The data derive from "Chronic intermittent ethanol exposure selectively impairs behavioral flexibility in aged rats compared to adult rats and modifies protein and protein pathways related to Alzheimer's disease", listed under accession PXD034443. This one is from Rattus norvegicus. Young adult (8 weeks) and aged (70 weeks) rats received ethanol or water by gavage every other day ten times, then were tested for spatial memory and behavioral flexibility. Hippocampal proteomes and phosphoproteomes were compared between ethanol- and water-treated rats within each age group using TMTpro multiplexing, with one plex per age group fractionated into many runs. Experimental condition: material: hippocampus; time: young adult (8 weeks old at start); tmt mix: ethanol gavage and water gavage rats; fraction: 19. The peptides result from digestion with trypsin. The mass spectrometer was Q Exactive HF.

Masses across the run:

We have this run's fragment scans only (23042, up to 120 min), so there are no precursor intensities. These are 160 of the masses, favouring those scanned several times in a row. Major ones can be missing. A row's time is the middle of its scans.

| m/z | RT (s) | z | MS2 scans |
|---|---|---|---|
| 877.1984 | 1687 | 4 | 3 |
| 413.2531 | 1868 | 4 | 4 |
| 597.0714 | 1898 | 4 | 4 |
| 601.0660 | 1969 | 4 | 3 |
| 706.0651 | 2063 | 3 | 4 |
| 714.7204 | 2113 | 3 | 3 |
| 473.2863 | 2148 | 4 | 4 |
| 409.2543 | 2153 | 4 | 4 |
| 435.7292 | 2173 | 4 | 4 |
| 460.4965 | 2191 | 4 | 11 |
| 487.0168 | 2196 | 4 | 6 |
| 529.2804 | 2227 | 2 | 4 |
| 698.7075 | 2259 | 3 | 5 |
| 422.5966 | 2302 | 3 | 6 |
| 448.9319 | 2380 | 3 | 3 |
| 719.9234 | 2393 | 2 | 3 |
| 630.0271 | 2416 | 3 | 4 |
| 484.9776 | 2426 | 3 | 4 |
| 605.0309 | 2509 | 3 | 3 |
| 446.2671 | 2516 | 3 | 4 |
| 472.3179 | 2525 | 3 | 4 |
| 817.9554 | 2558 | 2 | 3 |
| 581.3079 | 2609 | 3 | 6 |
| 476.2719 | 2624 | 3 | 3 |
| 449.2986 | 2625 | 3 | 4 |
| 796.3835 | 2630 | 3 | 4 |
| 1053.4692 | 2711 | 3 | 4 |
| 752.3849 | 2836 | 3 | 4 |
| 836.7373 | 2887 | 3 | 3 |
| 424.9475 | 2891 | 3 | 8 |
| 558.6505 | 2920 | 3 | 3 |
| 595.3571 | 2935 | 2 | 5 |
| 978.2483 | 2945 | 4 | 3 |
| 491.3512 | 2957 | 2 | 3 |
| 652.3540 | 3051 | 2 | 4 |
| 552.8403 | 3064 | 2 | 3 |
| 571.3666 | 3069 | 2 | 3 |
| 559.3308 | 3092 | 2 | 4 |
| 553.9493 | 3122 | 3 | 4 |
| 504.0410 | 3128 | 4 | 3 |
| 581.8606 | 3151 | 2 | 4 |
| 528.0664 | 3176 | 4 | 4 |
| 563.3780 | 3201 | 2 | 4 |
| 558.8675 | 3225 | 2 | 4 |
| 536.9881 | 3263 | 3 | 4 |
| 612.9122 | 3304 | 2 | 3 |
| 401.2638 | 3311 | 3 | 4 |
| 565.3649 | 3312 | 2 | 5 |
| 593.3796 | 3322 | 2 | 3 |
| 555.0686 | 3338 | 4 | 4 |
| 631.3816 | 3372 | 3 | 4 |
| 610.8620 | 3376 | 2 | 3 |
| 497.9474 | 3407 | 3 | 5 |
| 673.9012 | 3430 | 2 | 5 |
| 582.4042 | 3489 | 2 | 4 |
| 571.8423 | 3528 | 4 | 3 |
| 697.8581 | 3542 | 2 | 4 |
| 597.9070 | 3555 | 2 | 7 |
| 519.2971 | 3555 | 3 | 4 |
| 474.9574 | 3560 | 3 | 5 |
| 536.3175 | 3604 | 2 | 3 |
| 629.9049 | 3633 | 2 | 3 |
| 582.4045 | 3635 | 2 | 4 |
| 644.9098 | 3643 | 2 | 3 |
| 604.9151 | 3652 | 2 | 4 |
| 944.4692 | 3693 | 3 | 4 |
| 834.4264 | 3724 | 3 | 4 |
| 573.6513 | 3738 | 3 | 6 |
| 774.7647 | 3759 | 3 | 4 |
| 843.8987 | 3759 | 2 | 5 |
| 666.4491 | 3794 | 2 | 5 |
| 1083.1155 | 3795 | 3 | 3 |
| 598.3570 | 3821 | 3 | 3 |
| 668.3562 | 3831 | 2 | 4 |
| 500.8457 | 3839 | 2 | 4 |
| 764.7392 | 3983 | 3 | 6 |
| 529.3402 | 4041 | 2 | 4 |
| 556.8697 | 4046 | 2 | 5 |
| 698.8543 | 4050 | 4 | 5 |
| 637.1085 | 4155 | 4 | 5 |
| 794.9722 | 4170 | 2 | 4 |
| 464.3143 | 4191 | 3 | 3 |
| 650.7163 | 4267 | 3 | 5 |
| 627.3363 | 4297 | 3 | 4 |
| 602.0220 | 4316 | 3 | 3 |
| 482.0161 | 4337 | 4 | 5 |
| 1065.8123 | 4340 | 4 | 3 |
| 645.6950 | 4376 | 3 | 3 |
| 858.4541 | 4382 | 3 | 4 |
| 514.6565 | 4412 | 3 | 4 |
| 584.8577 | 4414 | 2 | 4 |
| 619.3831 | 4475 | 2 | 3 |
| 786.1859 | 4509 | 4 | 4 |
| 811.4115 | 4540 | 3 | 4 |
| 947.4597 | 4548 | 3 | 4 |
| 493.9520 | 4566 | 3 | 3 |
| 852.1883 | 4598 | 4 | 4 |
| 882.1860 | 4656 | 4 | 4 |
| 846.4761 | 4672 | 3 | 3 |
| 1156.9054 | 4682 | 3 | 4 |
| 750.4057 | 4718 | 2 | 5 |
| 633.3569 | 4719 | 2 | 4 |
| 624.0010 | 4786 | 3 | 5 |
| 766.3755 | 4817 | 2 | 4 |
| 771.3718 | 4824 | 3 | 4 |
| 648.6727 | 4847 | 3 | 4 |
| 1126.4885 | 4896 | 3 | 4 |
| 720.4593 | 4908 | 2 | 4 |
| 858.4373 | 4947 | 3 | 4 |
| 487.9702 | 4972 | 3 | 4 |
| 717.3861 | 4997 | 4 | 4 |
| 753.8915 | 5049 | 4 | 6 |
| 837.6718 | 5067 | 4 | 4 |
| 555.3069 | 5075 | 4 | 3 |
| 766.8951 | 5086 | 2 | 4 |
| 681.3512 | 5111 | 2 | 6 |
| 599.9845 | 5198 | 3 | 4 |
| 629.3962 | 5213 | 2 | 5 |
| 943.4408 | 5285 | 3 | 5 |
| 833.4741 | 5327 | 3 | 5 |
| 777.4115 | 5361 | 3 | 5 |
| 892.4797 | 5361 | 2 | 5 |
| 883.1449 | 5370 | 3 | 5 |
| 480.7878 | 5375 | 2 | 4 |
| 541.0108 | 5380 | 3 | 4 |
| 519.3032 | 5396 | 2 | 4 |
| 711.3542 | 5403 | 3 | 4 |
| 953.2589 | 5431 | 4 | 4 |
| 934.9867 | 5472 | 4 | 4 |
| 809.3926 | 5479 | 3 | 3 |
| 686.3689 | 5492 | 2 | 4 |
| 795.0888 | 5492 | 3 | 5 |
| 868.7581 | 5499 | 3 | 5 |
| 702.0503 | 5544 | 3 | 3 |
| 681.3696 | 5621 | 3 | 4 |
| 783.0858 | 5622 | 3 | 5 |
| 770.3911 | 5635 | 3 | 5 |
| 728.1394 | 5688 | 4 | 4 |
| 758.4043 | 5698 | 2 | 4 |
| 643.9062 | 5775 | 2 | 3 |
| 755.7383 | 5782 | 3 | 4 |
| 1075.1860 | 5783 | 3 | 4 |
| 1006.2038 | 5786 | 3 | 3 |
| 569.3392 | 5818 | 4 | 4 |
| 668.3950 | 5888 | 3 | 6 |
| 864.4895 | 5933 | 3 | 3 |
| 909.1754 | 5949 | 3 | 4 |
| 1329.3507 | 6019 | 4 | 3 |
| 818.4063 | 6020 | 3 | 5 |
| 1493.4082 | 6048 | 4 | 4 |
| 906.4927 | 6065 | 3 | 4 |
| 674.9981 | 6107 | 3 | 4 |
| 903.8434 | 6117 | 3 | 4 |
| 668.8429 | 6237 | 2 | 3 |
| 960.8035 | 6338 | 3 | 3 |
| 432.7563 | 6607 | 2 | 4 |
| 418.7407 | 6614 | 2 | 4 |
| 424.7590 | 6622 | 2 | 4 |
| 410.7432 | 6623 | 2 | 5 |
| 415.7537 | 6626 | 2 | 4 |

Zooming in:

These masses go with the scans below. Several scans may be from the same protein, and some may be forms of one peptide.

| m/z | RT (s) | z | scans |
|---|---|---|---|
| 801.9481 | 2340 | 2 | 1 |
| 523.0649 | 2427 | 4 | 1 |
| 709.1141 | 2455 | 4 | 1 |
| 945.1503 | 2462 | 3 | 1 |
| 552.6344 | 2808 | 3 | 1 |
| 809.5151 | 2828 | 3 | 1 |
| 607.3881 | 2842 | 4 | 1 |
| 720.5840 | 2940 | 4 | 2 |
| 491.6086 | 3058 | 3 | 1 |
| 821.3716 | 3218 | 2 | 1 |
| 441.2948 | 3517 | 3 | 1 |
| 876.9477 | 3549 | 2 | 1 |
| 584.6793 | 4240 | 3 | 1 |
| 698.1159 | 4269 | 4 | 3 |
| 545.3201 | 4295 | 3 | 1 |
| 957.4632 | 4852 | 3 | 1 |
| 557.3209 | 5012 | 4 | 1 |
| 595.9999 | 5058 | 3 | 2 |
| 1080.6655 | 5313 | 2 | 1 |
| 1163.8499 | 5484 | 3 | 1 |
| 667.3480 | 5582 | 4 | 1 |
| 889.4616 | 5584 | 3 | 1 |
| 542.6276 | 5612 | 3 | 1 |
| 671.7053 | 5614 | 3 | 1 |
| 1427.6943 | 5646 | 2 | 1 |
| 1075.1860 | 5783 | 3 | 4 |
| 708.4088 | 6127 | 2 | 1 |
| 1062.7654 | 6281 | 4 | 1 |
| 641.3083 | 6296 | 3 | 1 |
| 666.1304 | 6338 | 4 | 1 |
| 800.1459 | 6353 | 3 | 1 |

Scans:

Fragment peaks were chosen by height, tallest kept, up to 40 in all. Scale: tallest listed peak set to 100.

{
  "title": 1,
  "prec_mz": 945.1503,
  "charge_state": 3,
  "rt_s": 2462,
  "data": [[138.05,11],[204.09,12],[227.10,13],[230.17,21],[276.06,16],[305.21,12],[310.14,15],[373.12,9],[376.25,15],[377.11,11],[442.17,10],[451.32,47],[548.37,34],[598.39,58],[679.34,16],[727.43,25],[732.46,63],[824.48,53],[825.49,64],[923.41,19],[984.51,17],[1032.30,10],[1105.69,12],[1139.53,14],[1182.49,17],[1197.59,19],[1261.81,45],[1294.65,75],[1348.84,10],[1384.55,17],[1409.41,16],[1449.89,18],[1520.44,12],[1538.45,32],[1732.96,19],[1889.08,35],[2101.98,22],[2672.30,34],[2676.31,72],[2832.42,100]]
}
Assigned peaks: 451.32 is y1, 548.37 is y2, 732.46 is y4, 1261.81 is y6, 1348.84 is y7, 1449.89 is y8, 376.25 is b1, 679.34 is b4, 923.41 is b6, 1182.49 is b9, 1384.55 is b11, 2101.98 is b15, 305.21 is intact tag
Shortlist:
1. [TMTpro]-AMGDEDSGDSDTSPK[TMTpro]PSPK[TMTpro] 99%
Source protein: Disks large-associated protein 1 (Dlgap1, P97836)

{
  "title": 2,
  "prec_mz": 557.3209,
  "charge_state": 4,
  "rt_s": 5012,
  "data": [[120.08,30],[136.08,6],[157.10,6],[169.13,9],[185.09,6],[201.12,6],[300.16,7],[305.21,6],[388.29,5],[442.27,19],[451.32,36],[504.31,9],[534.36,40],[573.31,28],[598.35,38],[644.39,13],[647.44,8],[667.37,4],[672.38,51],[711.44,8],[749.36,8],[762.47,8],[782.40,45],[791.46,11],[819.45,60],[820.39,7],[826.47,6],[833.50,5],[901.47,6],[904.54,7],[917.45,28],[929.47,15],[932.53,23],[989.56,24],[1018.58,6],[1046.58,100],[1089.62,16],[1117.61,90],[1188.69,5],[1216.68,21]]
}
Assigned peaks: 451.32 is y1, 598.35 is y2, 711.44 is y3, 826.47 is y4, 442.27 is b1, 573.31 is b2, 672.38 is b3, 819.45 is b4, 932.53 is b5, 989.56 is b6, 1046.58 is b7, 1117.61 is b8, 1216.68 is b9, 534.36 is y2-CH4SO, 647.44 is y3-CH4SO, 762.47 is y4-CH4SO, 833.50 is y5-CH4SO, 644.39 is a3, 791.46 is a4, 904.54 is a5, 1018.58 is a7, 1089.62 is a8, 1188.69 is a9, 300.16 is int(LAD), 120.08 is imm(F), 305.21 is intact tag
Shortlist:
1. [TMTpro]-HMVFLGGAVLADIM[Oxidation]K[TMTpro] 99%
Source protein: Actin-related protein 2 (Actr2, Q5M7U6)

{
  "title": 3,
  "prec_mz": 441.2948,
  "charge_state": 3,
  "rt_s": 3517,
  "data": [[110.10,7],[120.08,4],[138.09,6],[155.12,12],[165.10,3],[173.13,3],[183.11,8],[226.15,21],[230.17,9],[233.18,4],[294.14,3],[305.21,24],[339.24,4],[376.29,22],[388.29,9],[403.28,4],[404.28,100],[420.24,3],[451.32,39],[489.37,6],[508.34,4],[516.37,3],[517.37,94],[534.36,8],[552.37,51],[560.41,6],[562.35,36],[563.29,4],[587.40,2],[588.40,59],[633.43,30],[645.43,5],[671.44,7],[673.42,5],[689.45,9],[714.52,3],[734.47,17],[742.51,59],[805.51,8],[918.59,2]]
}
Assigned peaks: 451.32 is y1, 534.36 is y2, 633.43 is y3, 734.47 is y4, 805.51 is y5, 918.59 is y6, 404.28 is b1, 517.37 is b2, 588.40 is b3, 689.45 is b4, 671.44 is b4-H2O, 376.29 is a1, 489.37 is a2, 560.41 is a3, 155.12 is int(VT[Dehydrated]-CO), 165.10 is int(VT[Dehydrated]-H2O), 183.11 is int(VT[Dehydrated]), 305.21 is intact tag
Shortlist:
1. [TMTpro]-VLATVT[Dehydrated]K[TMTpro] 15%
2. [TMTpro]-VLAT[Dehydrated]VTK[TMTpro] 15%
Source protein: Large ribosomal subunit protein eL6 (Rpl6, P21533), if the peptide is right

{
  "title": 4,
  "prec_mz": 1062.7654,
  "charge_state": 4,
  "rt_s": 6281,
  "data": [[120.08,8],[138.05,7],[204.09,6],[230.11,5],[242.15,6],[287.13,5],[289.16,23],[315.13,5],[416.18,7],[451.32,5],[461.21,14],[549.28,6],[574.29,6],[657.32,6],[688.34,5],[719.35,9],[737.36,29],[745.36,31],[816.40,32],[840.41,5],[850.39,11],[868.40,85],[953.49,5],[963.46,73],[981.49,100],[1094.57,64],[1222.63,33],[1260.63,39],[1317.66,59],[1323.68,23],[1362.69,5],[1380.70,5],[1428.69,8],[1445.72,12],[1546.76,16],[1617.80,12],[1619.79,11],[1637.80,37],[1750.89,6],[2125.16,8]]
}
Assigned peaks: 289.16 is y2, 461.21 is y4, 574.29 is y5, 688.34 is y6, 745.36 is y7, 816.40 is y8, 963.46 is y9, 1260.63 is y12, 1317.66 is y13, 1445.72 is y14, 1546.76 is y15, 1617.80 is y16, 549.28 is b2, 737.36 is b4, 868.40 is b5, 981.49 is b6, 1094.57 is b7, 1222.63 is b8, 1323.68 is b9, 1380.70 is b10, 1637.80 is b12, 1750.89 is b13, 1428.69 is y14-NH3, 719.35 is b4-H2O, 850.39 is b5-H2O, 1362.69 is b10-H2O, 1619.79 is b12-H2O, 840.41 is a5, 953.49 is a6, 230.11 is int(QT), 242.15 is int(LQ), 287.13 is int(QTG), 315.13 is int(GQE), 416.18 is int(TGQE), 120.08 is imm(F)
Shortlist:
1. [TMTpro]-EDSTMILQTGQEIMELDTSGFATQGPTVFAGNIGDNR 99%
Source protein: Cleavage and polyadenylation specific factor 1 (Cpsf1, A0A0G2JYV2)

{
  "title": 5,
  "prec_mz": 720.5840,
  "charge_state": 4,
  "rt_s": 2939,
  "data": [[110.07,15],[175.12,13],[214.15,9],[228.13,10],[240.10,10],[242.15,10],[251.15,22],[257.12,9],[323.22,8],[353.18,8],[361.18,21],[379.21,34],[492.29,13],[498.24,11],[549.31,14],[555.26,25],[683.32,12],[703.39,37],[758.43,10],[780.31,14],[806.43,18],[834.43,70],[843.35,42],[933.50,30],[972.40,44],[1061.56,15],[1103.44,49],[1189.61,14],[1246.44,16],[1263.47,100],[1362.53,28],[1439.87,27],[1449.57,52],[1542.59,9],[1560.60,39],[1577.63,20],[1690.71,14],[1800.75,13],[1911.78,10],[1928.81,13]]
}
Assigned peaks: none made
Shortlist: none found

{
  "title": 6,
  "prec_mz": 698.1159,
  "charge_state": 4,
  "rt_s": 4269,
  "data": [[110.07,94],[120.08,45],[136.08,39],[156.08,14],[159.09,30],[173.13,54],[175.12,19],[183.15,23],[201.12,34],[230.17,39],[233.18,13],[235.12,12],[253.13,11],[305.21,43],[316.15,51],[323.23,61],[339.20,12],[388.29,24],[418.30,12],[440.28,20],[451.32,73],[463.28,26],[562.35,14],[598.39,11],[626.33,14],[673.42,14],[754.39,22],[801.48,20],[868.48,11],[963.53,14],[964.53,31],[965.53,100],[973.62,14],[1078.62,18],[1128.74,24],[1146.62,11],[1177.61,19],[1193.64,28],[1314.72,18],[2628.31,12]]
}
Assigned peaks: 451.32 is y1, 598.39 is y2, 1177.61 is y14^2, 120.08 is imm(F), 305.21 is intact tag
Shortlist:
1. [TMTpro]-MDQDK[TMTpro]DDQITLEEFK[TMTpro], carrying a sodium ion in place of a proton (+21.982 Da) at an undetermined site 35%
Source protein: Hippocalcin-like protein 4 (Hpcal4, P35332), if the peptide is right

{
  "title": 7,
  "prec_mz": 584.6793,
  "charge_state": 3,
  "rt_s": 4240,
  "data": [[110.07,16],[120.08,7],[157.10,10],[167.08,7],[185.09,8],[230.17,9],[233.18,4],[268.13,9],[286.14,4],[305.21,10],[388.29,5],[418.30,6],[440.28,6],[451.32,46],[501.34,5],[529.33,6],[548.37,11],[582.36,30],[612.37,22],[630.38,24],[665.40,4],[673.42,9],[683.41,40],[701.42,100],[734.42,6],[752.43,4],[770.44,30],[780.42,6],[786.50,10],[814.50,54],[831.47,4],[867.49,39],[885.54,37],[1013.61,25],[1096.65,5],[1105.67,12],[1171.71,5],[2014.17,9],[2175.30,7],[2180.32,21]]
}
Assigned peaks: 451.32 is y1, 582.36 is y2, 683.41 is y3, 770.44 is y4, 867.49 is y5, 529.33 is b2, 630.38 is b3, 701.42 is b4, 814.50 is b5, 885.54 is b6, 665.40 is y3-H2O, 752.43 is y4-H2O, 612.37 is b3-H2O, 501.34 is a2, 673.42 is a4, 786.50 is a5, 157.10 is int(PS-CO), 167.08 is int(PS-H2O), 185.09 is int(PS), 268.13 is int(PST-H2O), 286.14 is int(PST), 305.21 is intact tag
Shortlist:
1. [TMTpro]-E[Dehydrated]ITALAPSTMK[TMTpro] 75%
2. [TMTpro]-EIT[Dehydrated]ALAPSTMK[TMTpro] 15%
Source protein: Actin, cytoplasmic 2 (Actg1, P63259) (or a close relative)

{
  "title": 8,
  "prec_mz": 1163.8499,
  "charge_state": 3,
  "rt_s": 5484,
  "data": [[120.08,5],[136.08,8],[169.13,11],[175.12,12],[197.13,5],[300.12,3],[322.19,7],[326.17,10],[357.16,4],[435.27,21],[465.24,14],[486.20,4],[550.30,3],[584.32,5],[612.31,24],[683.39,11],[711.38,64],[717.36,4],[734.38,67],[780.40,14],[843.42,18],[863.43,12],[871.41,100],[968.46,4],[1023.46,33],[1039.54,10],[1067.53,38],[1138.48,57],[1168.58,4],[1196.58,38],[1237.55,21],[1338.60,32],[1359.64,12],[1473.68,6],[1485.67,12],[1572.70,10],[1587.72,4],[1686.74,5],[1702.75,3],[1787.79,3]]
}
Assigned peaks: 175.12 is y1, 322.19 is y2, 435.27 is y3, 550.30 is y4, 734.38 is y6, 863.43 is y7, 1023.46 is y8, 1138.48 is y9, 1237.55 is y10, 1338.60 is y11, 1485.67 is y12, 1572.70 is y13, 1686.74 is y14, 1787.79 is y15, 465.24 is b1, 612.31 is b2, 711.38 is b3, 871.41 is b4, 968.46 is b5, 1067.53 is b6, 1196.58 is b7, 1359.64 is b8, 1473.68 is b9, 1587.72 is b10, 1702.75 is b11, 717.36 is y6-NH3, 584.32 is a2, 683.39 is a3, 843.42 is a4, 1039.54 is a6, 1168.58 is a7, 169.13 is int(PV-CO), 197.13 is int(PV), 300.12 is int(PSD), 326.17 is int(PVE), 357.16 is int(VC[Carbamidomethyl]P), 486.20 is int(C[Carbamidomethyl]PVE), 120.08 is imm(F), 136.08 is imm(Y)
Shortlist:
1. [TMTpro]-C[Carbamidomethyl]FVC[Carbamidomethyl]PVEYNNDTNSFTVDC[Carbamidomethyl]EPSDLFR 99%
Source protein: Phosphatidate cytidylyltransferase 2 (Cds2, Q91XU8)

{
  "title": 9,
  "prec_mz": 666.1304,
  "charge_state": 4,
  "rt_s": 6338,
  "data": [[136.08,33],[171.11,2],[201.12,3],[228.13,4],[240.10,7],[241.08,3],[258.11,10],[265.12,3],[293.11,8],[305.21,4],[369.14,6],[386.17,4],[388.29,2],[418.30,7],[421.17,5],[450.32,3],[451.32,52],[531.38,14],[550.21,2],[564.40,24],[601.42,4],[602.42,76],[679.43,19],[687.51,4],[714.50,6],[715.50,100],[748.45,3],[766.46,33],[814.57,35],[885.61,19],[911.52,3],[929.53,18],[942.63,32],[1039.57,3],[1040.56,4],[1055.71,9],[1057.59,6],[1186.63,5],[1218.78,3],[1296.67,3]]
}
Assigned peaks: 451.32 is y1, 564.40 is y2, 679.43 is y3, 766.46 is y4, 929.53 is y5, 1057.59 is y6, 1186.63 is y7, 418.30 is b1, 531.38 is b2, 602.42 is b3, 715.50 is b4, 814.57 is b5, 885.61 is b6, 942.63 is b7, 1055.71 is b8, 1218.78 is b9, 748.45 is y4-H2O, 911.52 is y5-H2O, 1039.57 is y6-H2O, 1040.56 is y6-NH3, 1296.67 is y8-H2O, 687.51 is a4, 171.11 is int(VA), 228.13 is int(VAG), 240.10 is int(EQ-H2O), 258.11 is int(EQ), 265.12 is int(YE-CO), 293.11 is int(YE), 386.17 is int(QEQ), 421.17 is int(YEQ), 550.21 is int(YEQE), 136.08 is imm(Y), 305.21 is intact tag
Shortlist:
1. [TMTpro]-LLAIVAGLYEQEQYSDLK[TMTpro] 99%
Source protein: Ankyrin repeat and FYVE domain containing 1 (Ankfy1, A0A8I5Y6Q8)

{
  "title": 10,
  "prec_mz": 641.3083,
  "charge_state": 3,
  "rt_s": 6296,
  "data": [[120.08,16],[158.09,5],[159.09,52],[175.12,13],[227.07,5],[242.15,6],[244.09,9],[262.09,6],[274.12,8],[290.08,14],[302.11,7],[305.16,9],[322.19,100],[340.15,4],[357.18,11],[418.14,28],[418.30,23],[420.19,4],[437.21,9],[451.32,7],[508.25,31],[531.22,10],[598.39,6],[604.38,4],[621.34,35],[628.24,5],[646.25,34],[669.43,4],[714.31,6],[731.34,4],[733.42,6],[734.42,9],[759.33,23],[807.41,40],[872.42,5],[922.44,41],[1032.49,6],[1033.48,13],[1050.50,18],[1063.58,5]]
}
Assigned peaks: 175.12 is y1, 322.19 is y2, 437.21 is y3, 508.25 is y4, 621.34 is y5, 807.41 is y6, 922.44 is y7, 1050.50 is y8, 290.08 is b2, 418.14 is b3, 531.22 is b4, 646.25 is b5, 759.33 is b6, 872.42 is b7, 158.09 is y1-NH3, 305.16 is y2-NH3, 420.19 is y3-NH3, 1032.49 is y8-H2O, 1033.48 is y8-NH3, 628.24 is b5-H2O, 262.09 is a2, 731.34 is a6, 242.15 is int(QL), 244.09 is int(QD), 274.12 is int(DW-CO), 302.11 is int(DW), 357.18 is int(QLD), 120.08 is imm(F), 159.09 is imm(W)
Shortlist:
1. C[Carbamidomethyl]EQLDLLQDWLADFR 99%
Source protein: Sphingomyelin phosphodiesterase 3 (Smpd3, O35049)

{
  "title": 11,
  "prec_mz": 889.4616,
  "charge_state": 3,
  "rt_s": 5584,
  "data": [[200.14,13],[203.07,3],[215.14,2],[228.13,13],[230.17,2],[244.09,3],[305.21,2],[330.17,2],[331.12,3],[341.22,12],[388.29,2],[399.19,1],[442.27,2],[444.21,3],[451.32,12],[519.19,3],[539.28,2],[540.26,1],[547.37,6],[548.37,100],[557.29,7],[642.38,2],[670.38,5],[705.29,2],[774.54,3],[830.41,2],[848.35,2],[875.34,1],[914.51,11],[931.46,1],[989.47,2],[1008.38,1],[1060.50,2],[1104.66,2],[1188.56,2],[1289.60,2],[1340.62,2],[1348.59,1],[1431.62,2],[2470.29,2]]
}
Assigned peaks: 451.32 is y1, 548.37 is y2, 774.54 is y4, 1104.66 is y7, 228.13 is b2, 341.22 is b3, 442.27 is b4, 557.29 is b5, 670.38 is b6, 830.41 is b7, 931.46 is b8, 1060.50 is b9, 1188.56 is b10, 1348.59 is b11, 539.28 is b5-H2O, 540.26 is b5-NH3, 1431.62 is b12-H2O, 200.14 is a2, 642.38 is a6, 203.07 is int(SD), 215.14 is int(IT), 244.09 is int(DQ), 330.17 is int(ITD), 331.12 is int(SDQ), 444.21 is int(LSDQ), 519.19 is int(C[Carbamidomethyl]TEQ), 305.21 is intact tag
Shortlist:
1. NLITDIC[Carbamidomethyl]TEQC[Carbamidomethyl]TLSDQLLPK[TMTpro] 99%
Source protein: Nck-associated protein 1 (Nckap1, P55161)

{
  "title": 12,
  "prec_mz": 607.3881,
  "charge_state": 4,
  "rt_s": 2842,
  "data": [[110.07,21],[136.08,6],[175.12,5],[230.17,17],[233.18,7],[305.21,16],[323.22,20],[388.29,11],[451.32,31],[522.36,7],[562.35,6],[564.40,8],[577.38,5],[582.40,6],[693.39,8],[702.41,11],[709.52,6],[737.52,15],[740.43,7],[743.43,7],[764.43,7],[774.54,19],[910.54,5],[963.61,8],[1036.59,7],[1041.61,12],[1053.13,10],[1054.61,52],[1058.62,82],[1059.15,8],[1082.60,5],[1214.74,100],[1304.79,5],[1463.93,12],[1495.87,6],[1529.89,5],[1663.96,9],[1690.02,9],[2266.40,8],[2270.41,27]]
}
Assigned peaks: 451.32 is y1, 564.40 is y2, 774.54 is y4, 1463.93 is y7, 1690.02 is y9, 737.52 is b1, 963.61 is b3, 709.52 is a1, 305.21 is intact tag
Shortlist:
1. [TMTpro]-K[TMTpro]PEPC[Carbamidomethyl]K[TMTpro]PILK[TMTpro] 99%
Source protein: Syntaxin-binding protein 5 (Stxbp5, Q9WU70)

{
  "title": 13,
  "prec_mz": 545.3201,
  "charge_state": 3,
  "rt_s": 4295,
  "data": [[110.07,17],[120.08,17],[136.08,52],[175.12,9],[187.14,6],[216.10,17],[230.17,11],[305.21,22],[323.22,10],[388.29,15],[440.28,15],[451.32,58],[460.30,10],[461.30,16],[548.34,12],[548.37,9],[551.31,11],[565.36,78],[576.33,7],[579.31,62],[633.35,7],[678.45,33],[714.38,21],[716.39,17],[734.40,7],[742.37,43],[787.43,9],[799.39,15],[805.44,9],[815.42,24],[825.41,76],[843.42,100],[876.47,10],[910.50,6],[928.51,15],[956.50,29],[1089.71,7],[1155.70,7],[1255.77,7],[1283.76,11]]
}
Assigned peaks: 451.32 is y1, 565.36 is y2, 678.45 is y3, 579.31 is b2, 742.37 is b3, 843.42 is b4, 956.50 is b5, 548.34 is y2-NH3, 825.41 is b4-H2O, 551.31 is a2, 714.38 is a3, 815.42 is a4, 928.51 is a5, 136.08 is imm(Y), 305.21 is intact tag
Shortlist:
1. [TMTpro]-Q[Ammonia-loss]YYTLLNK[TMTpro] 75%
Source protein: G3BP stress granule assembly factor 2 (G3bp2, A0ABK0L449), if the peptide is right

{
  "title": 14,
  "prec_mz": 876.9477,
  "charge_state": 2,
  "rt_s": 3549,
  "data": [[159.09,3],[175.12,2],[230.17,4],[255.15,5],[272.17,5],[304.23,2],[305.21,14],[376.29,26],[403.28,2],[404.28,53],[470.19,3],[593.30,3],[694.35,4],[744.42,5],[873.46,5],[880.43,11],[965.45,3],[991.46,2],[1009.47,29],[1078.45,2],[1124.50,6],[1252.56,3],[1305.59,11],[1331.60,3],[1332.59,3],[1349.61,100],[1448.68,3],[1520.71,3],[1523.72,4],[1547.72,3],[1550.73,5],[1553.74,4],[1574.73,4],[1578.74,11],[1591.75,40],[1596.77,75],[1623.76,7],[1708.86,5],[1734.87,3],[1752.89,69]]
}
Assigned peaks: 175.12 is y1, 272.17 is y2, 593.30 is y5, 694.35 is y6, 880.43 is y7, 1009.47 is y8, 1124.50 is y9, 1252.56 is y10, 1349.61 is y11, 404.28 is b1, 744.42 is b4, 873.46 is b5, 255.15 is y2-NH3, 991.46 is y8-H2O, 1331.60 is y11-H2O, 1332.59 is y11-NH3, 376.29 is a1, 1752.89 is prec, 470.19 is int(PQDE), 159.09 is imm(W), 305.21 is intact tag
Shortlist:
1. [TMTpro]-VPQDEWTGYTPR 99%
Source protein: Disks large-associated protein 1 (Dlgap1, P97836)

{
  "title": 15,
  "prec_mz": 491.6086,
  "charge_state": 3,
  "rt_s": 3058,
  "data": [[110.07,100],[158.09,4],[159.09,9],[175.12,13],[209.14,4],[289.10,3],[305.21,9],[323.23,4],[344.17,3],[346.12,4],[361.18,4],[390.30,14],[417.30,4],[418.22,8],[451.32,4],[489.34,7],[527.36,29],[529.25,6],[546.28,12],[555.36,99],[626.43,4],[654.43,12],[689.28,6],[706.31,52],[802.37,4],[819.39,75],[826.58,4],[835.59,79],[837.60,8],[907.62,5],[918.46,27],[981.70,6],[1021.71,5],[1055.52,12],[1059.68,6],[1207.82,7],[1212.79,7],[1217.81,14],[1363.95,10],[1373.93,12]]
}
Assigned peaks: 175.12 is y1, 418.22 is y3, 546.28 is y4, 706.31 is y5, 819.39 is y6, 918.46 is y7, 1055.52 is y8, 555.36 is b2, 654.43 is b3, 158.09 is y1-NH3, 344.17 is y2-NH3, 529.25 is y4-NH3, 689.28 is y5-NH3, 802.37 is y6-NH3, 390.30 is a1, 527.36 is a2, 626.43 is a3, 289.10 is int(C[Carbamidomethyl]Q), 346.12 is int(C[Carbamidomethyl]QG), 110.07 is imm(H), 159.09 is imm(W), 305.21 is intact tag
Shortlist:
1. [TMTpro]-LHVLC[Carbamidomethyl]QGWR 99%
Source protein: Elongator complex protein 1 (Elp1, Q8VHU4)

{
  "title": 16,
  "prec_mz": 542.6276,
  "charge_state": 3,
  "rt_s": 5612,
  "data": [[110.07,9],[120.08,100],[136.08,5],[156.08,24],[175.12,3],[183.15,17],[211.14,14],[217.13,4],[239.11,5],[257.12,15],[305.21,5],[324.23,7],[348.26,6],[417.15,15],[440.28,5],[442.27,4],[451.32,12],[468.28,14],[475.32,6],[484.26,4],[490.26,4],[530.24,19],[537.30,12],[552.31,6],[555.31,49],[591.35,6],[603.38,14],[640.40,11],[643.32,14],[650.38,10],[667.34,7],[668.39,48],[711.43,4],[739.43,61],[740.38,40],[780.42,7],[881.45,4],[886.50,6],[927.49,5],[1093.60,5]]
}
Assigned peaks: 156.08 is y1, 257.12 is y2, 417.15 is y3, 530.24 is y4, 643.32 is y5, 740.38 is y6, 468.28 is b1, 555.31 is b2, 668.39 is b3, 739.43 is b4, 886.50 is b5, 239.11 is y2-H2O, 537.30 is b2-H2O, 650.38 is b3-H2O, 440.28 is a1, 640.40 is a3, 711.43 is a4, 183.15 is int(PL-CO), 211.14 is int(PL), 324.23 is int(PLL), 484.26 is int(PLLC[Carbamidomethyl]), 110.07 is imm(H), 120.08 is imm(F), 136.08 is imm(Y), 305.21 is intact tag
Shortlist:
1. [TMTpro]-YSIAFPLLC[Carbamidomethyl]TH 99%
Source protein: Nck-associated protein 1 (Nckap1, P55161)

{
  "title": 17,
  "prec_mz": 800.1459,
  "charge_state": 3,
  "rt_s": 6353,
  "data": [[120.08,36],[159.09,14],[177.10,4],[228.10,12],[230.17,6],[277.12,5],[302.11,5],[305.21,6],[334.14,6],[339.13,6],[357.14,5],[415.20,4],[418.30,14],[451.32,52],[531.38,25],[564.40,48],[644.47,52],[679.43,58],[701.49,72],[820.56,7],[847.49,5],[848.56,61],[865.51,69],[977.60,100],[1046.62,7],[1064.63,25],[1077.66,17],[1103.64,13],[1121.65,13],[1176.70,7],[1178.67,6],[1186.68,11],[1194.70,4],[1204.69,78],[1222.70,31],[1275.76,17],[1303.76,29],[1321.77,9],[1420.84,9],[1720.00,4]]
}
Assigned peaks: 451.32 is y1, 564.40 is y2, 679.43 is y3, 865.51 is y4, 1077.66 is y6, 418.30 is b1, 531.38 is b2, 644.47 is b3, 701.49 is b4, 848.56 is b5, 977.60 is b6, 1064.63 is b7, 1121.65 is b8, 1222.70 is b9, 1321.77 is b10, 1420.84 is b11, 1720.00 is b13, 847.49 is y4-H2O, 1046.62 is b7-H2O, 1103.64 is b8-H2O, 1204.69 is b9-H2O, 1303.76 is b10-H2O, 820.56 is a5, 1194.70 is a9, 277.12 is int(FE), 302.11 is int(WD), 334.14 is int(GFE), 415.20 is int(LWD), 120.08 is imm(F), 159.09 is imm(W), 305.21 is intact tag
Shortlist:
1. [TMTpro]-LLIGFESGTVVLWDLK[TMTpro] 99%
Source protein: Syntaxin-binding protein 5 (Stxbp5, Q9WU70)

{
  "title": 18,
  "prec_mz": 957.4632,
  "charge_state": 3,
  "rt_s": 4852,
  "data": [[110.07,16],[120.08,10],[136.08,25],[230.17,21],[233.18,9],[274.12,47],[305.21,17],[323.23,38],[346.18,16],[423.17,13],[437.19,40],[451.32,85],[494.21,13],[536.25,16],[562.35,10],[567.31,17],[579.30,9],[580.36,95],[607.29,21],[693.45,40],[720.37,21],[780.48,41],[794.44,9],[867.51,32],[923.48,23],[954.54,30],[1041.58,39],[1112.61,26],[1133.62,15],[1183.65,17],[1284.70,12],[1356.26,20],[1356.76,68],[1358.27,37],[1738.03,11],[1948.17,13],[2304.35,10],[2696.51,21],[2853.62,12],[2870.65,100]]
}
Assigned peaks: 451.32 is y1, 580.36 is y2, 693.45 is y3, 780.48 is y4, 867.51 is y5, 954.54 is y6, 1041.58 is y7, 1112.61 is y8, 1183.65 is y9, 1284.70 is y10, 274.12 is b2, 437.19 is b3, 536.25 is b4, 607.29 is b5, 720.37 is b6, 562.35 is y2-H2O, 579.30 is a5, 423.17 is int(C[Carbamidomethyl]YV), 494.21 is int(C[Carbamidomethyl]YVA), 120.08 is imm(F), 136.08 is imm(Y), 305.21 is intact tag
Shortlist:
1. LC[Carbamidomethyl]YVALDFEQEM[Oxidation]ATAASSSSLEK[TMTpro] 99%
Source protein: Actin, cytoplasmic 2 (Actg1, P63259) (or a close relative)

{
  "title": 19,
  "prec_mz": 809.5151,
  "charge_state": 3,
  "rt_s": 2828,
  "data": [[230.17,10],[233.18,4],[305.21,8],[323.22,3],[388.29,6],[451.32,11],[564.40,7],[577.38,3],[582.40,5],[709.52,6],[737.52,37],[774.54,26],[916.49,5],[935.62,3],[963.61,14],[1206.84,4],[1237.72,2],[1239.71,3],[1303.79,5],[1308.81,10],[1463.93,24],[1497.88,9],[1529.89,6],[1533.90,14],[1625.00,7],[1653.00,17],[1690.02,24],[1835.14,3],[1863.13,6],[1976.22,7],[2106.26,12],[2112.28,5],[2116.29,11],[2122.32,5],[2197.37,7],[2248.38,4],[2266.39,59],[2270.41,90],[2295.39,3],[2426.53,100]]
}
Same neutral mass as scan 12, in a different charge state and at about the same time. Shared peaks include scan 12's b1, b3, y1, y2, y4, y7 and y9.
Assigned peaks: 451.32 is y1, 564.40 is y2, 774.54 is y4, 1206.84 is y5, 1463.93 is y7, 1690.02 is y9, 737.52 is b1, 963.61 is b3, 1653.00 is b6, 1863.13 is b8, 1976.22 is b9, 709.52 is a1, 935.62 is a3, 1625.00 is a6, 1835.14 is a8, 2426.53 is prec, 916.49 is int(PEPC[Carbamidomethyl]K[TMTpro]), 305.21 is intact tag
Shortlist:
1. [TMTpro]-K[TMTpro]PEPC[Carbamidomethyl]K[TMTpro]PILK[TMTpro] 99%
Source protein: Syntaxin-binding protein 5 (Stxbp5, Q9WU70)

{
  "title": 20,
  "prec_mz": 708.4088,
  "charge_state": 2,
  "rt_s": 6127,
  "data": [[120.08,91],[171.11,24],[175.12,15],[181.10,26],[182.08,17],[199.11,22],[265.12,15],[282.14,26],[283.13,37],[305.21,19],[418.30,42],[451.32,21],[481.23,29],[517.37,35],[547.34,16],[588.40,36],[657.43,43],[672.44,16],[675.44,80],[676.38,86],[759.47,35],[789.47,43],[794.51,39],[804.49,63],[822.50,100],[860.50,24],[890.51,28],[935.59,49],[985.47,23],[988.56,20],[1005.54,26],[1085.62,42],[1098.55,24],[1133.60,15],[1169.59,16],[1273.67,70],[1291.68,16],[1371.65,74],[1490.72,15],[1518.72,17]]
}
Assigned peaks: 182.08 is y1, 283.13 is y2, 481.23 is y4, 418.30 is b1, 517.37 is b2, 588.40 is b3, 675.44 is b4, 822.50 is b5, 935.59 is b6, 265.12 is y2-H2O, 657.43 is b4-H2O, 804.49 is b5-H2O, 794.51 is a5, 171.11 is int(VA), 181.10 is int(PT-H2O), 199.11 is int(PT), 120.08 is imm(F), 305.21 is intact tag
Shortlist:
1. [TMTpro]-LVASFIPTTY 99%
Source protein: Sphingomyelin phosphodiesterase 3 (Smpd3, O35049)

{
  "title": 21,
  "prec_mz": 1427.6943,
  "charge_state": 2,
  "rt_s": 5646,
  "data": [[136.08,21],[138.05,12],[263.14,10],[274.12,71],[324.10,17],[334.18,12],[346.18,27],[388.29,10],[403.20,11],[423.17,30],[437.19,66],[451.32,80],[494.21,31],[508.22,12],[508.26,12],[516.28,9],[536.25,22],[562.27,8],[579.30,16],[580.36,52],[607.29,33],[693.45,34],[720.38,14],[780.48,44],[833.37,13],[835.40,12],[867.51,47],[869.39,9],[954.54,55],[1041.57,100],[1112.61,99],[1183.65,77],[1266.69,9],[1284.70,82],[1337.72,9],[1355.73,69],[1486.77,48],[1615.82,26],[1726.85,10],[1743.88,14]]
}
Against scan 18, this peptide measures about 15.99 Da lighter. Shared peaks include that scan's y3, y4, y5, y6, y7, y8, y9 and y10.
Assigned peaks: 451.32 is y1, 580.36 is y2, 693.45 is y3, 780.48 is y4, 867.51 is y5, 954.54 is y6, 1041.57 is y7, 1112.61 is y8, 1183.65 is y9, 1284.70 is y10, 1355.73 is y11, 1486.77 is y12, 1615.82 is y13, 1743.88 is y14, 274.12 is b2, 437.19 is b3, 536.25 is b4, 607.29 is b5, 720.38 is b6, 835.40 is b7, 1266.69 is y10-H2O, 1337.72 is y11-H2O, 1726.85 is y14-NH3, 508.26 is a4, 579.30 is a5, 263.14 is int(YV), 324.10 is int(C[Carbamidomethyl]Y), 334.18 is int(YVA), 423.17 is int(C[Carbamidomethyl]YV), 494.21 is int(C[Carbamidomethyl]YVA), 136.08 is imm(Y)
Shortlist:
1. LC[Carbamidomethyl]YVALDFEQEMATAASSSSLEK[TMTpro] 99%
Source protein: Actin, cytoplasmic 2 (Actg1, P63259) (or a close relative)

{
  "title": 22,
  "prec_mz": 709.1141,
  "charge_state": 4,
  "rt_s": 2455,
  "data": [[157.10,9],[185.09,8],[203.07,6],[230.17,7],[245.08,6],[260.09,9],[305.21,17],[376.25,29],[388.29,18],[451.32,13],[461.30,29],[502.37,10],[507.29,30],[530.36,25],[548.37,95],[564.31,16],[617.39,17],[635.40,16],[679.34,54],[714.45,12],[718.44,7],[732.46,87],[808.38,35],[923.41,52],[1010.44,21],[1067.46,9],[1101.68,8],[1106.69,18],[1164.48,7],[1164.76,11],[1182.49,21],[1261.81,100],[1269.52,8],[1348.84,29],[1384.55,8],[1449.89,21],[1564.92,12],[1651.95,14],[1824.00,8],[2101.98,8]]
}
The same neutral mass as scan 1, in a different charge state and at about the same time. Recurring here: that scan's b11, b15, y1, y2, y4, y6, y7 and y8.
Assigned peaks: 451.32 is y1, 548.37 is y2, 635.40 is y3, 732.46 is y4, 1164.76 is y5, 1261.81 is y6, 1348.84 is y7, 1449.89 is y8, 1564.92 is y9, 1651.95 is y10, 1824.00 is y12, 376.25 is b1, 507.29 is b2, 564.31 is b3, 679.34 is b4, 808.38 is b5, 923.41 is b6, 1010.44 is b7, 1067.46 is b8, 1182.49 is b9, 1269.52 is b10, 1384.55 is b11, 2101.98 is b15, 530.36 is y2-H2O, 617.39 is y3-H2O, 714.45 is y4-H2O, 1164.48 is b9-H2O, 157.10 is int(SP-CO), 185.09 is int(SP), 203.07 is int(DS), 245.08 is int(DE), 260.09 is int(DSG), 718.44 is int(TSPK[TMTpro]), 305.21 is intact tag
Shortlist:
1. [TMTpro]-AMGDEDSGDSDTSPK[TMTpro]PSPK[TMTpro] 99%
Source protein: Disks large-associated protein 1 (Dlgap1, P97836)

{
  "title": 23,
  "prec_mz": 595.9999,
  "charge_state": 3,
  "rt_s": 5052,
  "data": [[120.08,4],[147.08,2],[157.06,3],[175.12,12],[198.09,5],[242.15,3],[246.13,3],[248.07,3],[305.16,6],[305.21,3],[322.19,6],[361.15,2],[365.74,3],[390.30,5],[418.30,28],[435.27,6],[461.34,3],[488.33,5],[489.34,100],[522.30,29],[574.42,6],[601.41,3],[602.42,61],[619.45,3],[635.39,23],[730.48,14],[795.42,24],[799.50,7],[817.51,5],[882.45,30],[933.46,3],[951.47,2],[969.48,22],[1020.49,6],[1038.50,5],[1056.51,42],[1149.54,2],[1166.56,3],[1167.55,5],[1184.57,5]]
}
Assigned peaks: 175.12 is y1, 322.19 is y2, 435.27 is y3, 522.30 is y4, 635.39 is y5, 795.42 is y6, 882.45 is y7, 969.48 is y8, 1056.51 is y9, 1184.57 is y10, 418.30 is b1, 489.34 is b2, 602.42 is b3, 730.48 is b4, 817.51 is b5, 305.16 is y2-NH3, 951.47 is y8-H2O, 1038.50 is y9-H2O, 1166.56 is y10-H2O, 1167.55 is y10-NH3, 799.50 is b5-H2O, 390.30 is a1, 461.34 is a2, 574.42 is a3, 242.15 is int(LQ), 248.07 is int(SC[Carbamidomethyl]), 361.15 is int(SC[Carbamidomethyl]L), 120.08 is imm(F), 305.21 is intact tag
Shortlist:
1. [TMTpro]-LALQSSSC[Carbamidomethyl]LSLFR 99%
Source protein: Nck-associated protein 1 (Nckap1, P55161)

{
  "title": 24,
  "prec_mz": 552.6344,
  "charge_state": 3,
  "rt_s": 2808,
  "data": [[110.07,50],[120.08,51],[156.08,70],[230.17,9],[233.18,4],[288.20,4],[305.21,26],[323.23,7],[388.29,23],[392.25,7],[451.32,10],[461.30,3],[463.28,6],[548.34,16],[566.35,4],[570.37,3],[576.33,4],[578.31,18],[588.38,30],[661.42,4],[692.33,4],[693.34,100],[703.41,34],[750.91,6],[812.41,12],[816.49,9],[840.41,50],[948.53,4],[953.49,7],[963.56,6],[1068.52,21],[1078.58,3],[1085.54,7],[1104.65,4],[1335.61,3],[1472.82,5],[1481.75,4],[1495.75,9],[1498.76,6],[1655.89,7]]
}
Assigned peaks: 156.08 is y1, 588.38 is y2, 703.41 is y3, 816.49 is y4, 963.56 is y5, 1078.58 is y6, 392.25 is b1, 463.28 is b2, 578.31 is b3, 693.34 is b4, 840.41 is b5, 953.49 is b6, 1068.52 is b7, 750.91 is b8^2, 570.37 is y2-H2O, 812.41 is a5, 1655.89 is prec, 548.34 is int(DK[TMTpro]), 661.42 is int(IDK[TMTpro]), 110.07 is imm(H), 120.08 is imm(F), 305.21 is intact tag
Shortlist:
1. [TMTpro]-SADDFIDK[TMTpro]H 99%
Source protein: Nck-associated protein 1 (Nckap1, P55161)

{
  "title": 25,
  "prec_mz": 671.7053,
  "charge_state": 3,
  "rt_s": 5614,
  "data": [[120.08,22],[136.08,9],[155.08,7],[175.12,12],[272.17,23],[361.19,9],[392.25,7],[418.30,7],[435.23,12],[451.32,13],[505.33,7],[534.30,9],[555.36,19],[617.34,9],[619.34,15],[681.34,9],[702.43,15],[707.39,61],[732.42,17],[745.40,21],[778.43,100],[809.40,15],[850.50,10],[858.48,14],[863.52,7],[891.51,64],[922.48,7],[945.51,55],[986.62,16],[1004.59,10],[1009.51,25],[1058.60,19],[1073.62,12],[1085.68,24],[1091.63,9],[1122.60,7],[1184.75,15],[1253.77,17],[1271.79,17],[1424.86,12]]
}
Assigned peaks: 175.12 is y1, 272.17 is y2, 435.23 is y3, 534.30 is y4, 681.34 is y5, 809.40 is y6, 922.48 is y7, 1009.51 is y8, 1122.60 is y9, 392.25 is b1, 505.33 is b2, 707.39 is b4, 778.43 is b5, 891.51 is b6, 1004.59 is b7, 1091.63 is b8, 617.34 is y5-CH4SO, 745.40 is y6-CH4SO, 858.48 is y7-CH4SO, 945.51 is y8-CH4SO, 1058.60 is y9-CH4SO, 1073.62 is b8-H2O, 863.52 is a6, 136.08 is imm(Y)
Shortlist:
1. [TMTpro]-SLSDALISLQM[Oxidation]VYPR 99%
Source protein: Nck-associated protein 1 (Nckap1, P55161)

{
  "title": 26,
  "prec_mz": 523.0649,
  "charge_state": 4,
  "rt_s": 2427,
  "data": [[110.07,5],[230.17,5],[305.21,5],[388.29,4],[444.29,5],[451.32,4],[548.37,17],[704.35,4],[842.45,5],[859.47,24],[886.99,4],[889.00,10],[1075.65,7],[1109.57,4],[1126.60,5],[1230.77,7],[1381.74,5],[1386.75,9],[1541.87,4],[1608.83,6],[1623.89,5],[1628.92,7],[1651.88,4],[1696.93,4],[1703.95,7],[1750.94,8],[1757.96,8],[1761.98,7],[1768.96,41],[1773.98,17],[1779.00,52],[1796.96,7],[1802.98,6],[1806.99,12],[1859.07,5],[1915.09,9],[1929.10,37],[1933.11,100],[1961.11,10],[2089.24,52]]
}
Assigned peaks: 451.32 is y1, 548.37 is y2, 1230.77 is y5, 1628.92 is y8, 859.47 is b4, 1109.57 is b6, 1541.87 is b7, 842.45 is b4-NH3, 2089.24 is prec, 305.21 is intact tag
Shortlist:
1. [TMTpro]-RPWDYSK[TMTpro]PK[TMTpro] 90%
Source protein: Large ribosomal subunit protein mL44 (Mrpl44, A6JW80)

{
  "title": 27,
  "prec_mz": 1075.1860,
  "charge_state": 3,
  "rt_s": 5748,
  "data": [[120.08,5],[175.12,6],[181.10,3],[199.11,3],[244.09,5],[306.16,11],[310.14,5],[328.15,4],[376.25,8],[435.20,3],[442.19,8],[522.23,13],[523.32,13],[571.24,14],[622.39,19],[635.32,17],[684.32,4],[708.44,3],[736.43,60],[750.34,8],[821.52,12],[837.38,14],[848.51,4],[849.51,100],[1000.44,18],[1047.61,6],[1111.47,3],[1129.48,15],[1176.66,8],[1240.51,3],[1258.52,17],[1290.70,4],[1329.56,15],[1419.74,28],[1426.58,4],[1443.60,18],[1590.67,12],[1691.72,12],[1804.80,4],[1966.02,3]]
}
Assigned peaks: 175.12 is y1, 306.16 is y2, 435.20 is y3, 522.23 is y4, 635.32 is y5, 750.34 is y6, 837.38 is y7, 1000.44 is y8, 1129.48 is y9, 1258.52 is y10, 1329.56 is y11, 1443.60 is y12, 1590.67 is y13, 1691.72 is y14, 1804.80 is y15, 376.25 is b1, 523.32 is b2, 622.39 is b3, 736.43 is b4, 849.51 is b5, 1047.61 is b7, 1176.66 is b8, 1290.70 is b9, 1419.74 is b10, 1966.02 is b15, 1111.47 is y9-H2O, 1240.51 is y10-H2O, 1426.58 is y12-NH3, 708.44 is a4, 821.52 is a5, 181.10 is int(PT-H2O), 199.11 is int(PT), 244.09 is int(EN), 310.14 is int(PTE-H2O), 328.15 is int(PTE), 442.19 is int(PTEN), 571.24 is int(PTENE), 684.32 is int(PTENEL), 120.08 is imm(F)
Shortlist:
1. [TMTpro]-AFVNLPTENELTFNAEEYSDISEMR 99%
Source protein: Nck-associated protein 1 (Nckap1, P55161)

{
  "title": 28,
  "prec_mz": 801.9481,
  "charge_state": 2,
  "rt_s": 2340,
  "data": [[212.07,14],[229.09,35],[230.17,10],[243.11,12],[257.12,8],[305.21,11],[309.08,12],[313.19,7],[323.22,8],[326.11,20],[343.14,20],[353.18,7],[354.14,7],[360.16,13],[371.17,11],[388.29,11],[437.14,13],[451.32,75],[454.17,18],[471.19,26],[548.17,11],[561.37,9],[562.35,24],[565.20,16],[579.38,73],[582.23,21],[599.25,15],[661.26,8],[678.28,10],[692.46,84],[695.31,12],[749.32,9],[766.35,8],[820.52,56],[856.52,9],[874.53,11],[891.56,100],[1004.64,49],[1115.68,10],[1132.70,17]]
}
Assigned peaks: 451.32 is y1, 579.38 is y2, 692.46 is y3, 820.52 is y4, 891.56 is y5, 1004.64 is y6, 1132.70 is y7, 229.09 is b2, 343.14 is b3, 471.19 is b4, 599.25 is b5, 561.37 is y2-H2O, 562.35 is y2-NH3, 874.53 is y5-NH3, 1115.68 is y7-NH3, 212.07 is b2-NH3, 326.11 is b3-NH3, 454.17 is b4-NH3, 582.23 is b5-NH3, 695.31 is b6-NH3, 766.35 is b7-NH3, 243.11 is int(NQ), 257.12 is int(QQ), 313.19 is int(QLA), 371.17 is int(NQQ), 305.21 is intact tag
Shortlist:
1. NNNQQLAQLQK[TMTpro] 99%
Source protein: Nck-associated protein 1 (Nckap1, P55161)

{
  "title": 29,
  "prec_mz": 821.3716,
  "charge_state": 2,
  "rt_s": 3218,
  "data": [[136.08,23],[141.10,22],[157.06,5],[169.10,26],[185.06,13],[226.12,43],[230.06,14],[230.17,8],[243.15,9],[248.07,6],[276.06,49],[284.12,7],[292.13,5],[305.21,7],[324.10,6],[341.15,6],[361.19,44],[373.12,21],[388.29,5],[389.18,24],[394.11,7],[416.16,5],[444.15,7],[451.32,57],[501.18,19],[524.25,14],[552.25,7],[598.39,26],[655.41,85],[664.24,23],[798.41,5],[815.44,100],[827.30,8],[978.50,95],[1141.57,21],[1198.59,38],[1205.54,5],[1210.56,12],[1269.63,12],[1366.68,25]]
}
Assigned peaks: 451.32 is y1, 598.39 is y2, 655.41 is y3, 815.44 is y4, 978.50 is y5, 1141.57 is y6, 1198.59 is y7, 1269.63 is y8, 1366.68 is y9, 276.06 is b2, 373.12 is b3, 444.15 is b4, 501.18 is b5, 664.24 is b6, 827.30 is b7, 798.41 is y4-NH3, 248.07 is a2, 416.16 is a4, 141.10 is int(PA-CO), 169.10 is int(PA), 226.12 is int(PAG), 284.12 is int(DPA), 292.13 is int(AGY), 324.10 is int(YC[Carbamidomethyl]), 341.15 is int(DPAG), 389.18 is int(PAGY), 552.25 is int(PAGYY), 136.08 is imm(Y), 305.21 is intact tag
Shortlist:
1. C[Carbamidomethyl]DPAGYYC[Carbamidomethyl]GFK[TMTpro] 99%
Source protein: Proteasome subunit alpha type-6 (Psma6, P60901)

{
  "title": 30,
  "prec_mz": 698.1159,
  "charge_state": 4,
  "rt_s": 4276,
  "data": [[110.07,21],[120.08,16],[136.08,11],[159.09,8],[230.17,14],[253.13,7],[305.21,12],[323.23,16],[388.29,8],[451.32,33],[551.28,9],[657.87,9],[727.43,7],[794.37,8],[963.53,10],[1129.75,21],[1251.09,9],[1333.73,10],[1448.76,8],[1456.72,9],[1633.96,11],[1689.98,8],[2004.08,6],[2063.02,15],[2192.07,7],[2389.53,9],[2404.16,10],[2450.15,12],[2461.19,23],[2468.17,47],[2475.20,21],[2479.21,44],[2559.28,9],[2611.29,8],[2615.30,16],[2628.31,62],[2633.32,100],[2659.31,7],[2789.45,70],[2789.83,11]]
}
Assigned peaks: none made
Shortlist: no confident match

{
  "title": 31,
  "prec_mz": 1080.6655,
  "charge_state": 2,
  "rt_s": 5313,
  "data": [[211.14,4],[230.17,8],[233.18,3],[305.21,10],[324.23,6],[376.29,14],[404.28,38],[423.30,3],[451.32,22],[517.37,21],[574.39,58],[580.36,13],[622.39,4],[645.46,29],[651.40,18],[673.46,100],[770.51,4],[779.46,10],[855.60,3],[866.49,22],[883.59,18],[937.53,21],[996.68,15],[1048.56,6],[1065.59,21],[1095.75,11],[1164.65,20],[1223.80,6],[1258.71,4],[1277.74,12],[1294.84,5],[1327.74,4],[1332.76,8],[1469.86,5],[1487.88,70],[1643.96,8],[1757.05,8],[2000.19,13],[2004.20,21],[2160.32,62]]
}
Assigned peaks: 451.32 is y1, 580.36 is y2, 651.40 is y3, 779.46 is y4, 866.49 is y5, 937.53 is y6, 1065.59 is y7, 1164.65 is y8, 1277.74 is y9, 1487.88 is y11, 1643.96 is y13, 1757.05 is y14, 404.28 is b1, 517.37 is b2, 574.39 is b3, 673.46 is b4, 770.51 is b5, 883.59 is b6, 996.68 is b7, 1095.75 is b8, 1223.80 is b9, 1294.84 is b10, 1048.56 is y7-NH3, 1469.86 is y11-H2O, 376.29 is a1, 645.46 is a4, 855.60 is a6, 2160.32 is prec, 211.14 is int(PI), 324.23 is int(PII), 423.30 is int(VPII), 622.39 is int(PIIVQA), 305.21 is intact tag
Shortlist:
1. [TMTpro]-VLGVPIIVQASQAEK[TMTpro] 99%
Source protein: RNA-binding protein 39 (Rbm39, Q5BJP4)

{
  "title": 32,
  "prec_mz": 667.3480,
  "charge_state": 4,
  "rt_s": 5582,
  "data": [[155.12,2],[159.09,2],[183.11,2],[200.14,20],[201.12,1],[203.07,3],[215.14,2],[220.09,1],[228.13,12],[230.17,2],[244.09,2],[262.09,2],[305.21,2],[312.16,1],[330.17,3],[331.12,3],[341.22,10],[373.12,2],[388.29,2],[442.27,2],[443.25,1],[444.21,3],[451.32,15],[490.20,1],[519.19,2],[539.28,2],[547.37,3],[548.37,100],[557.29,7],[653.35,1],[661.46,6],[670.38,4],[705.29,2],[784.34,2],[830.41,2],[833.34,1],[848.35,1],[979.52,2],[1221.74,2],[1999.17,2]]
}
Same neutral mass as scan 11, in a different charge state and at about the same time. Shared peaks include scan 11's b2, b3, b4, b5, b6, b7, y1 and y2.
Assigned peaks: 451.32 is y1, 548.37 is y2, 661.46 is y3, 228.13 is b2, 341.22 is b3, 442.27 is b4, 557.29 is b5, 670.38 is b6, 830.41 is b7, 539.28 is b5-H2O, 653.35 is b6-NH3, 200.14 is a2, 183.11 is int(LS-H2O), 201.12 is int(LS), 203.07 is int(SD), 215.14 is int(IT), 244.09 is int(DQ), 262.09 is int(C[Carbamidomethyl]T), 312.16 is int(ITD-H2O), 330.17 is int(ITD), 331.12 is int(SDQ), 443.25 is int(LITD), 444.21 is int(LSDQ), 490.20 is int(TDIC[Carbamidomethyl]), 519.19 is int(C[Carbamidomethyl]TEQ), 305.21 is intact tag
Shortlist:
1. NLITDIC[Carbamidomethyl]TEQC[Carbamidomethyl]TLSDQLLPK[TMTpro] 90%
Source protein: Nck-associated protein 1 (Nckap1, P55161)

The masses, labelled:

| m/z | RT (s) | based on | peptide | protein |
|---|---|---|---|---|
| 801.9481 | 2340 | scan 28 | NNNQQLAQLQK[TMTpro] | Nckap1 |
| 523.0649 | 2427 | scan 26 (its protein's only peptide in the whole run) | [TMTpro]-RPWDYSK[TMTpro]PK[TMTpro] | Mrpl44 (rests on one peptide) |
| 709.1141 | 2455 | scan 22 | [TMTpro]-AMGDEDSGDSDTSPK[TMTpro]PSPK[TMTpro] | Dlgap1 |
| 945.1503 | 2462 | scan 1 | [TMTpro]-AMGDEDSGDSDTSPK[TMTpro]PSPK[TMTpro] | Dlgap1 |
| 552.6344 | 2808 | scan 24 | [TMTpro]-SADDFIDK[TMTpro]H | Nckap1 |
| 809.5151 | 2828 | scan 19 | [TMTpro]-K[TMTpro]PEPC[Carbamidomethyl]K[TMTpro]PILK[TMTpro] | Stxbp5 |
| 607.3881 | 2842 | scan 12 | [TMTpro]-K[TMTpro]PEPC[Carbamidomethyl]K[TMTpro]PILK[TMTpro] | Stxbp5 |
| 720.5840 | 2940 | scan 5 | no label | - |
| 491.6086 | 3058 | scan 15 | [TMTpro]-LHVLC[Carbamidomethyl]QGWR | Elp1 |
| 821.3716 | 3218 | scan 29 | C[Carbamidomethyl]DPAGYYC[Carbamidomethyl]GFK[TMTpro] | Psma6 |
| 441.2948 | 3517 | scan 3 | [TMTpro]-VLATVT[Dehydrated]K[TMTpro] (only a guess) | Rpl6, if the peptide is right |
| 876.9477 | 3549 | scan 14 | [TMTpro]-VPQDEWTGYTPR | Dlgap1 |
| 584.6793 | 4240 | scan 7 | [TMTpro]-E[Dehydrated]ITALAPSTMK[TMTpro] (site uncertain) | Actg1 (or a close relative) |
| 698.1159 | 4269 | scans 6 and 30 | [TMTpro]-MDQDK[TMTpro]DDQITLEEFK[TMTpro] and a sodium ion in place of a proton (+21.982 Da), position not fixed by the fragments (only a guess) | Hpcal4, if the peptide is right |
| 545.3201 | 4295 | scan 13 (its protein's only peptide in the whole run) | [TMTpro]-Q[Ammonia-loss]YYTLLNK[TMTpro] (uncertain) | G3bp2, if the peptide is right (rests on one peptide) |
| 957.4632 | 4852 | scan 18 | LC[Carbamidomethyl]YVALDFEQEM[Oxidation]ATAASSSSLEK[TMTpro] | Actg1 (or a close relative) |
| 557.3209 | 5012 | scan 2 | [TMTpro]-HMVFLGGAVLADIM[Oxidation]K[TMTpro] | Actr2 |
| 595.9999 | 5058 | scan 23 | [TMTpro]-LALQSSSC[Carbamidomethyl]LSLFR | Nckap1 |
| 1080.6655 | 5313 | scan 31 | [TMTpro]-VLGVPIIVQASQAEK[TMTpro] | Rbm39 |
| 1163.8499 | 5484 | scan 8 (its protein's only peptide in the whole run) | [TMTpro]-C[Carbamidomethyl]FVC[Carbamidomethyl]PVEYNNDTNSFTVDC[Carbamidomethyl]EPSDLFR | Cds2 (rests on one peptide) |
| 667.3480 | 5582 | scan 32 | NLITDIC[Carbamidomethyl]TEQC[Carbamidomethyl]TLSDQLLPK[TMTpro] | Nckap1 |
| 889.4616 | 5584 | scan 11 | NLITDIC[Carbamidomethyl]TEQC[Carbamidomethyl]TLSDQLLPK[TMTpro] | Nckap1 |
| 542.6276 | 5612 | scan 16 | [TMTpro]-YSIAFPLLC[Carbamidomethyl]TH | Nckap1 |
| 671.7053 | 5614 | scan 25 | [TMTpro]-SLSDALISLQM[Oxidation]VYPR | Nckap1 |
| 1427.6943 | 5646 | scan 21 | LC[Carbamidomethyl]YVALDFEQEMATAASSSSLEK[TMTpro] | Actg1 (or a close relative) |
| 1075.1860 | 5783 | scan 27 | [TMTpro]-AFVNLPTENELTFNAEEYSDISEMR | Nckap1 |
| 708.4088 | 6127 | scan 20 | [TMTpro]-LVASFIPTTY | Smpd3 |
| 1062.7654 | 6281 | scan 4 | [TMTpro]-EDSTMILQTGQEIMELDTSGFATQGPTVFAGNIGDNR | Cpsf1 |
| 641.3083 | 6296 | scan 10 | C[Carbamidomethyl]EQLDLLQDWLADFR | Smpd3 |
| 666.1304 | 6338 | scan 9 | [TMTpro]-LLAIVAGLYEQEQYSDLK[TMTpro] | Ankfy1 |
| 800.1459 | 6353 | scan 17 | [TMTpro]-LLIGFESGTVVLWDLK[TMTpro] | Stxbp5 |

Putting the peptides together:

- Scans 1, 14 and 22: 2 peptides of Disks large-associated protein 1 (Dlgap1, P97836). These scans cover residues 326-337 and 356-374 of its 992 residues.
- Scans 7, 18 and 21: 2 peptides of Actin, cytoplasmic 2 (Actg1, P63259). These scans cover residues 216-238 and 316-326 of its 375 residues. Each could also come from a close relative.
- Scans 10 and 20: 2 peptides of Sphingomyelin phosphodiesterase 3 (Smpd3, O35049). These scans cover residues 34-43 and 471-485 of its 655 residues.
- Scans 11, 16, 23, 24, 25, 27, 28 and 32: 7 peptides of Nck-associated protein 1 (Nckap1, P55161). These scans cover residues 71-81, 202-216, 285-297, 396-404, 565-575, 612-631 and 813-837 of its 1128 residues.
- Scans 12, 17 and 19: 2 peptides of Syntaxin-binding protein 5 (Stxbp5, Q9WU70). These scans cover residues 212-227 and 289-298 of its 1152 residues.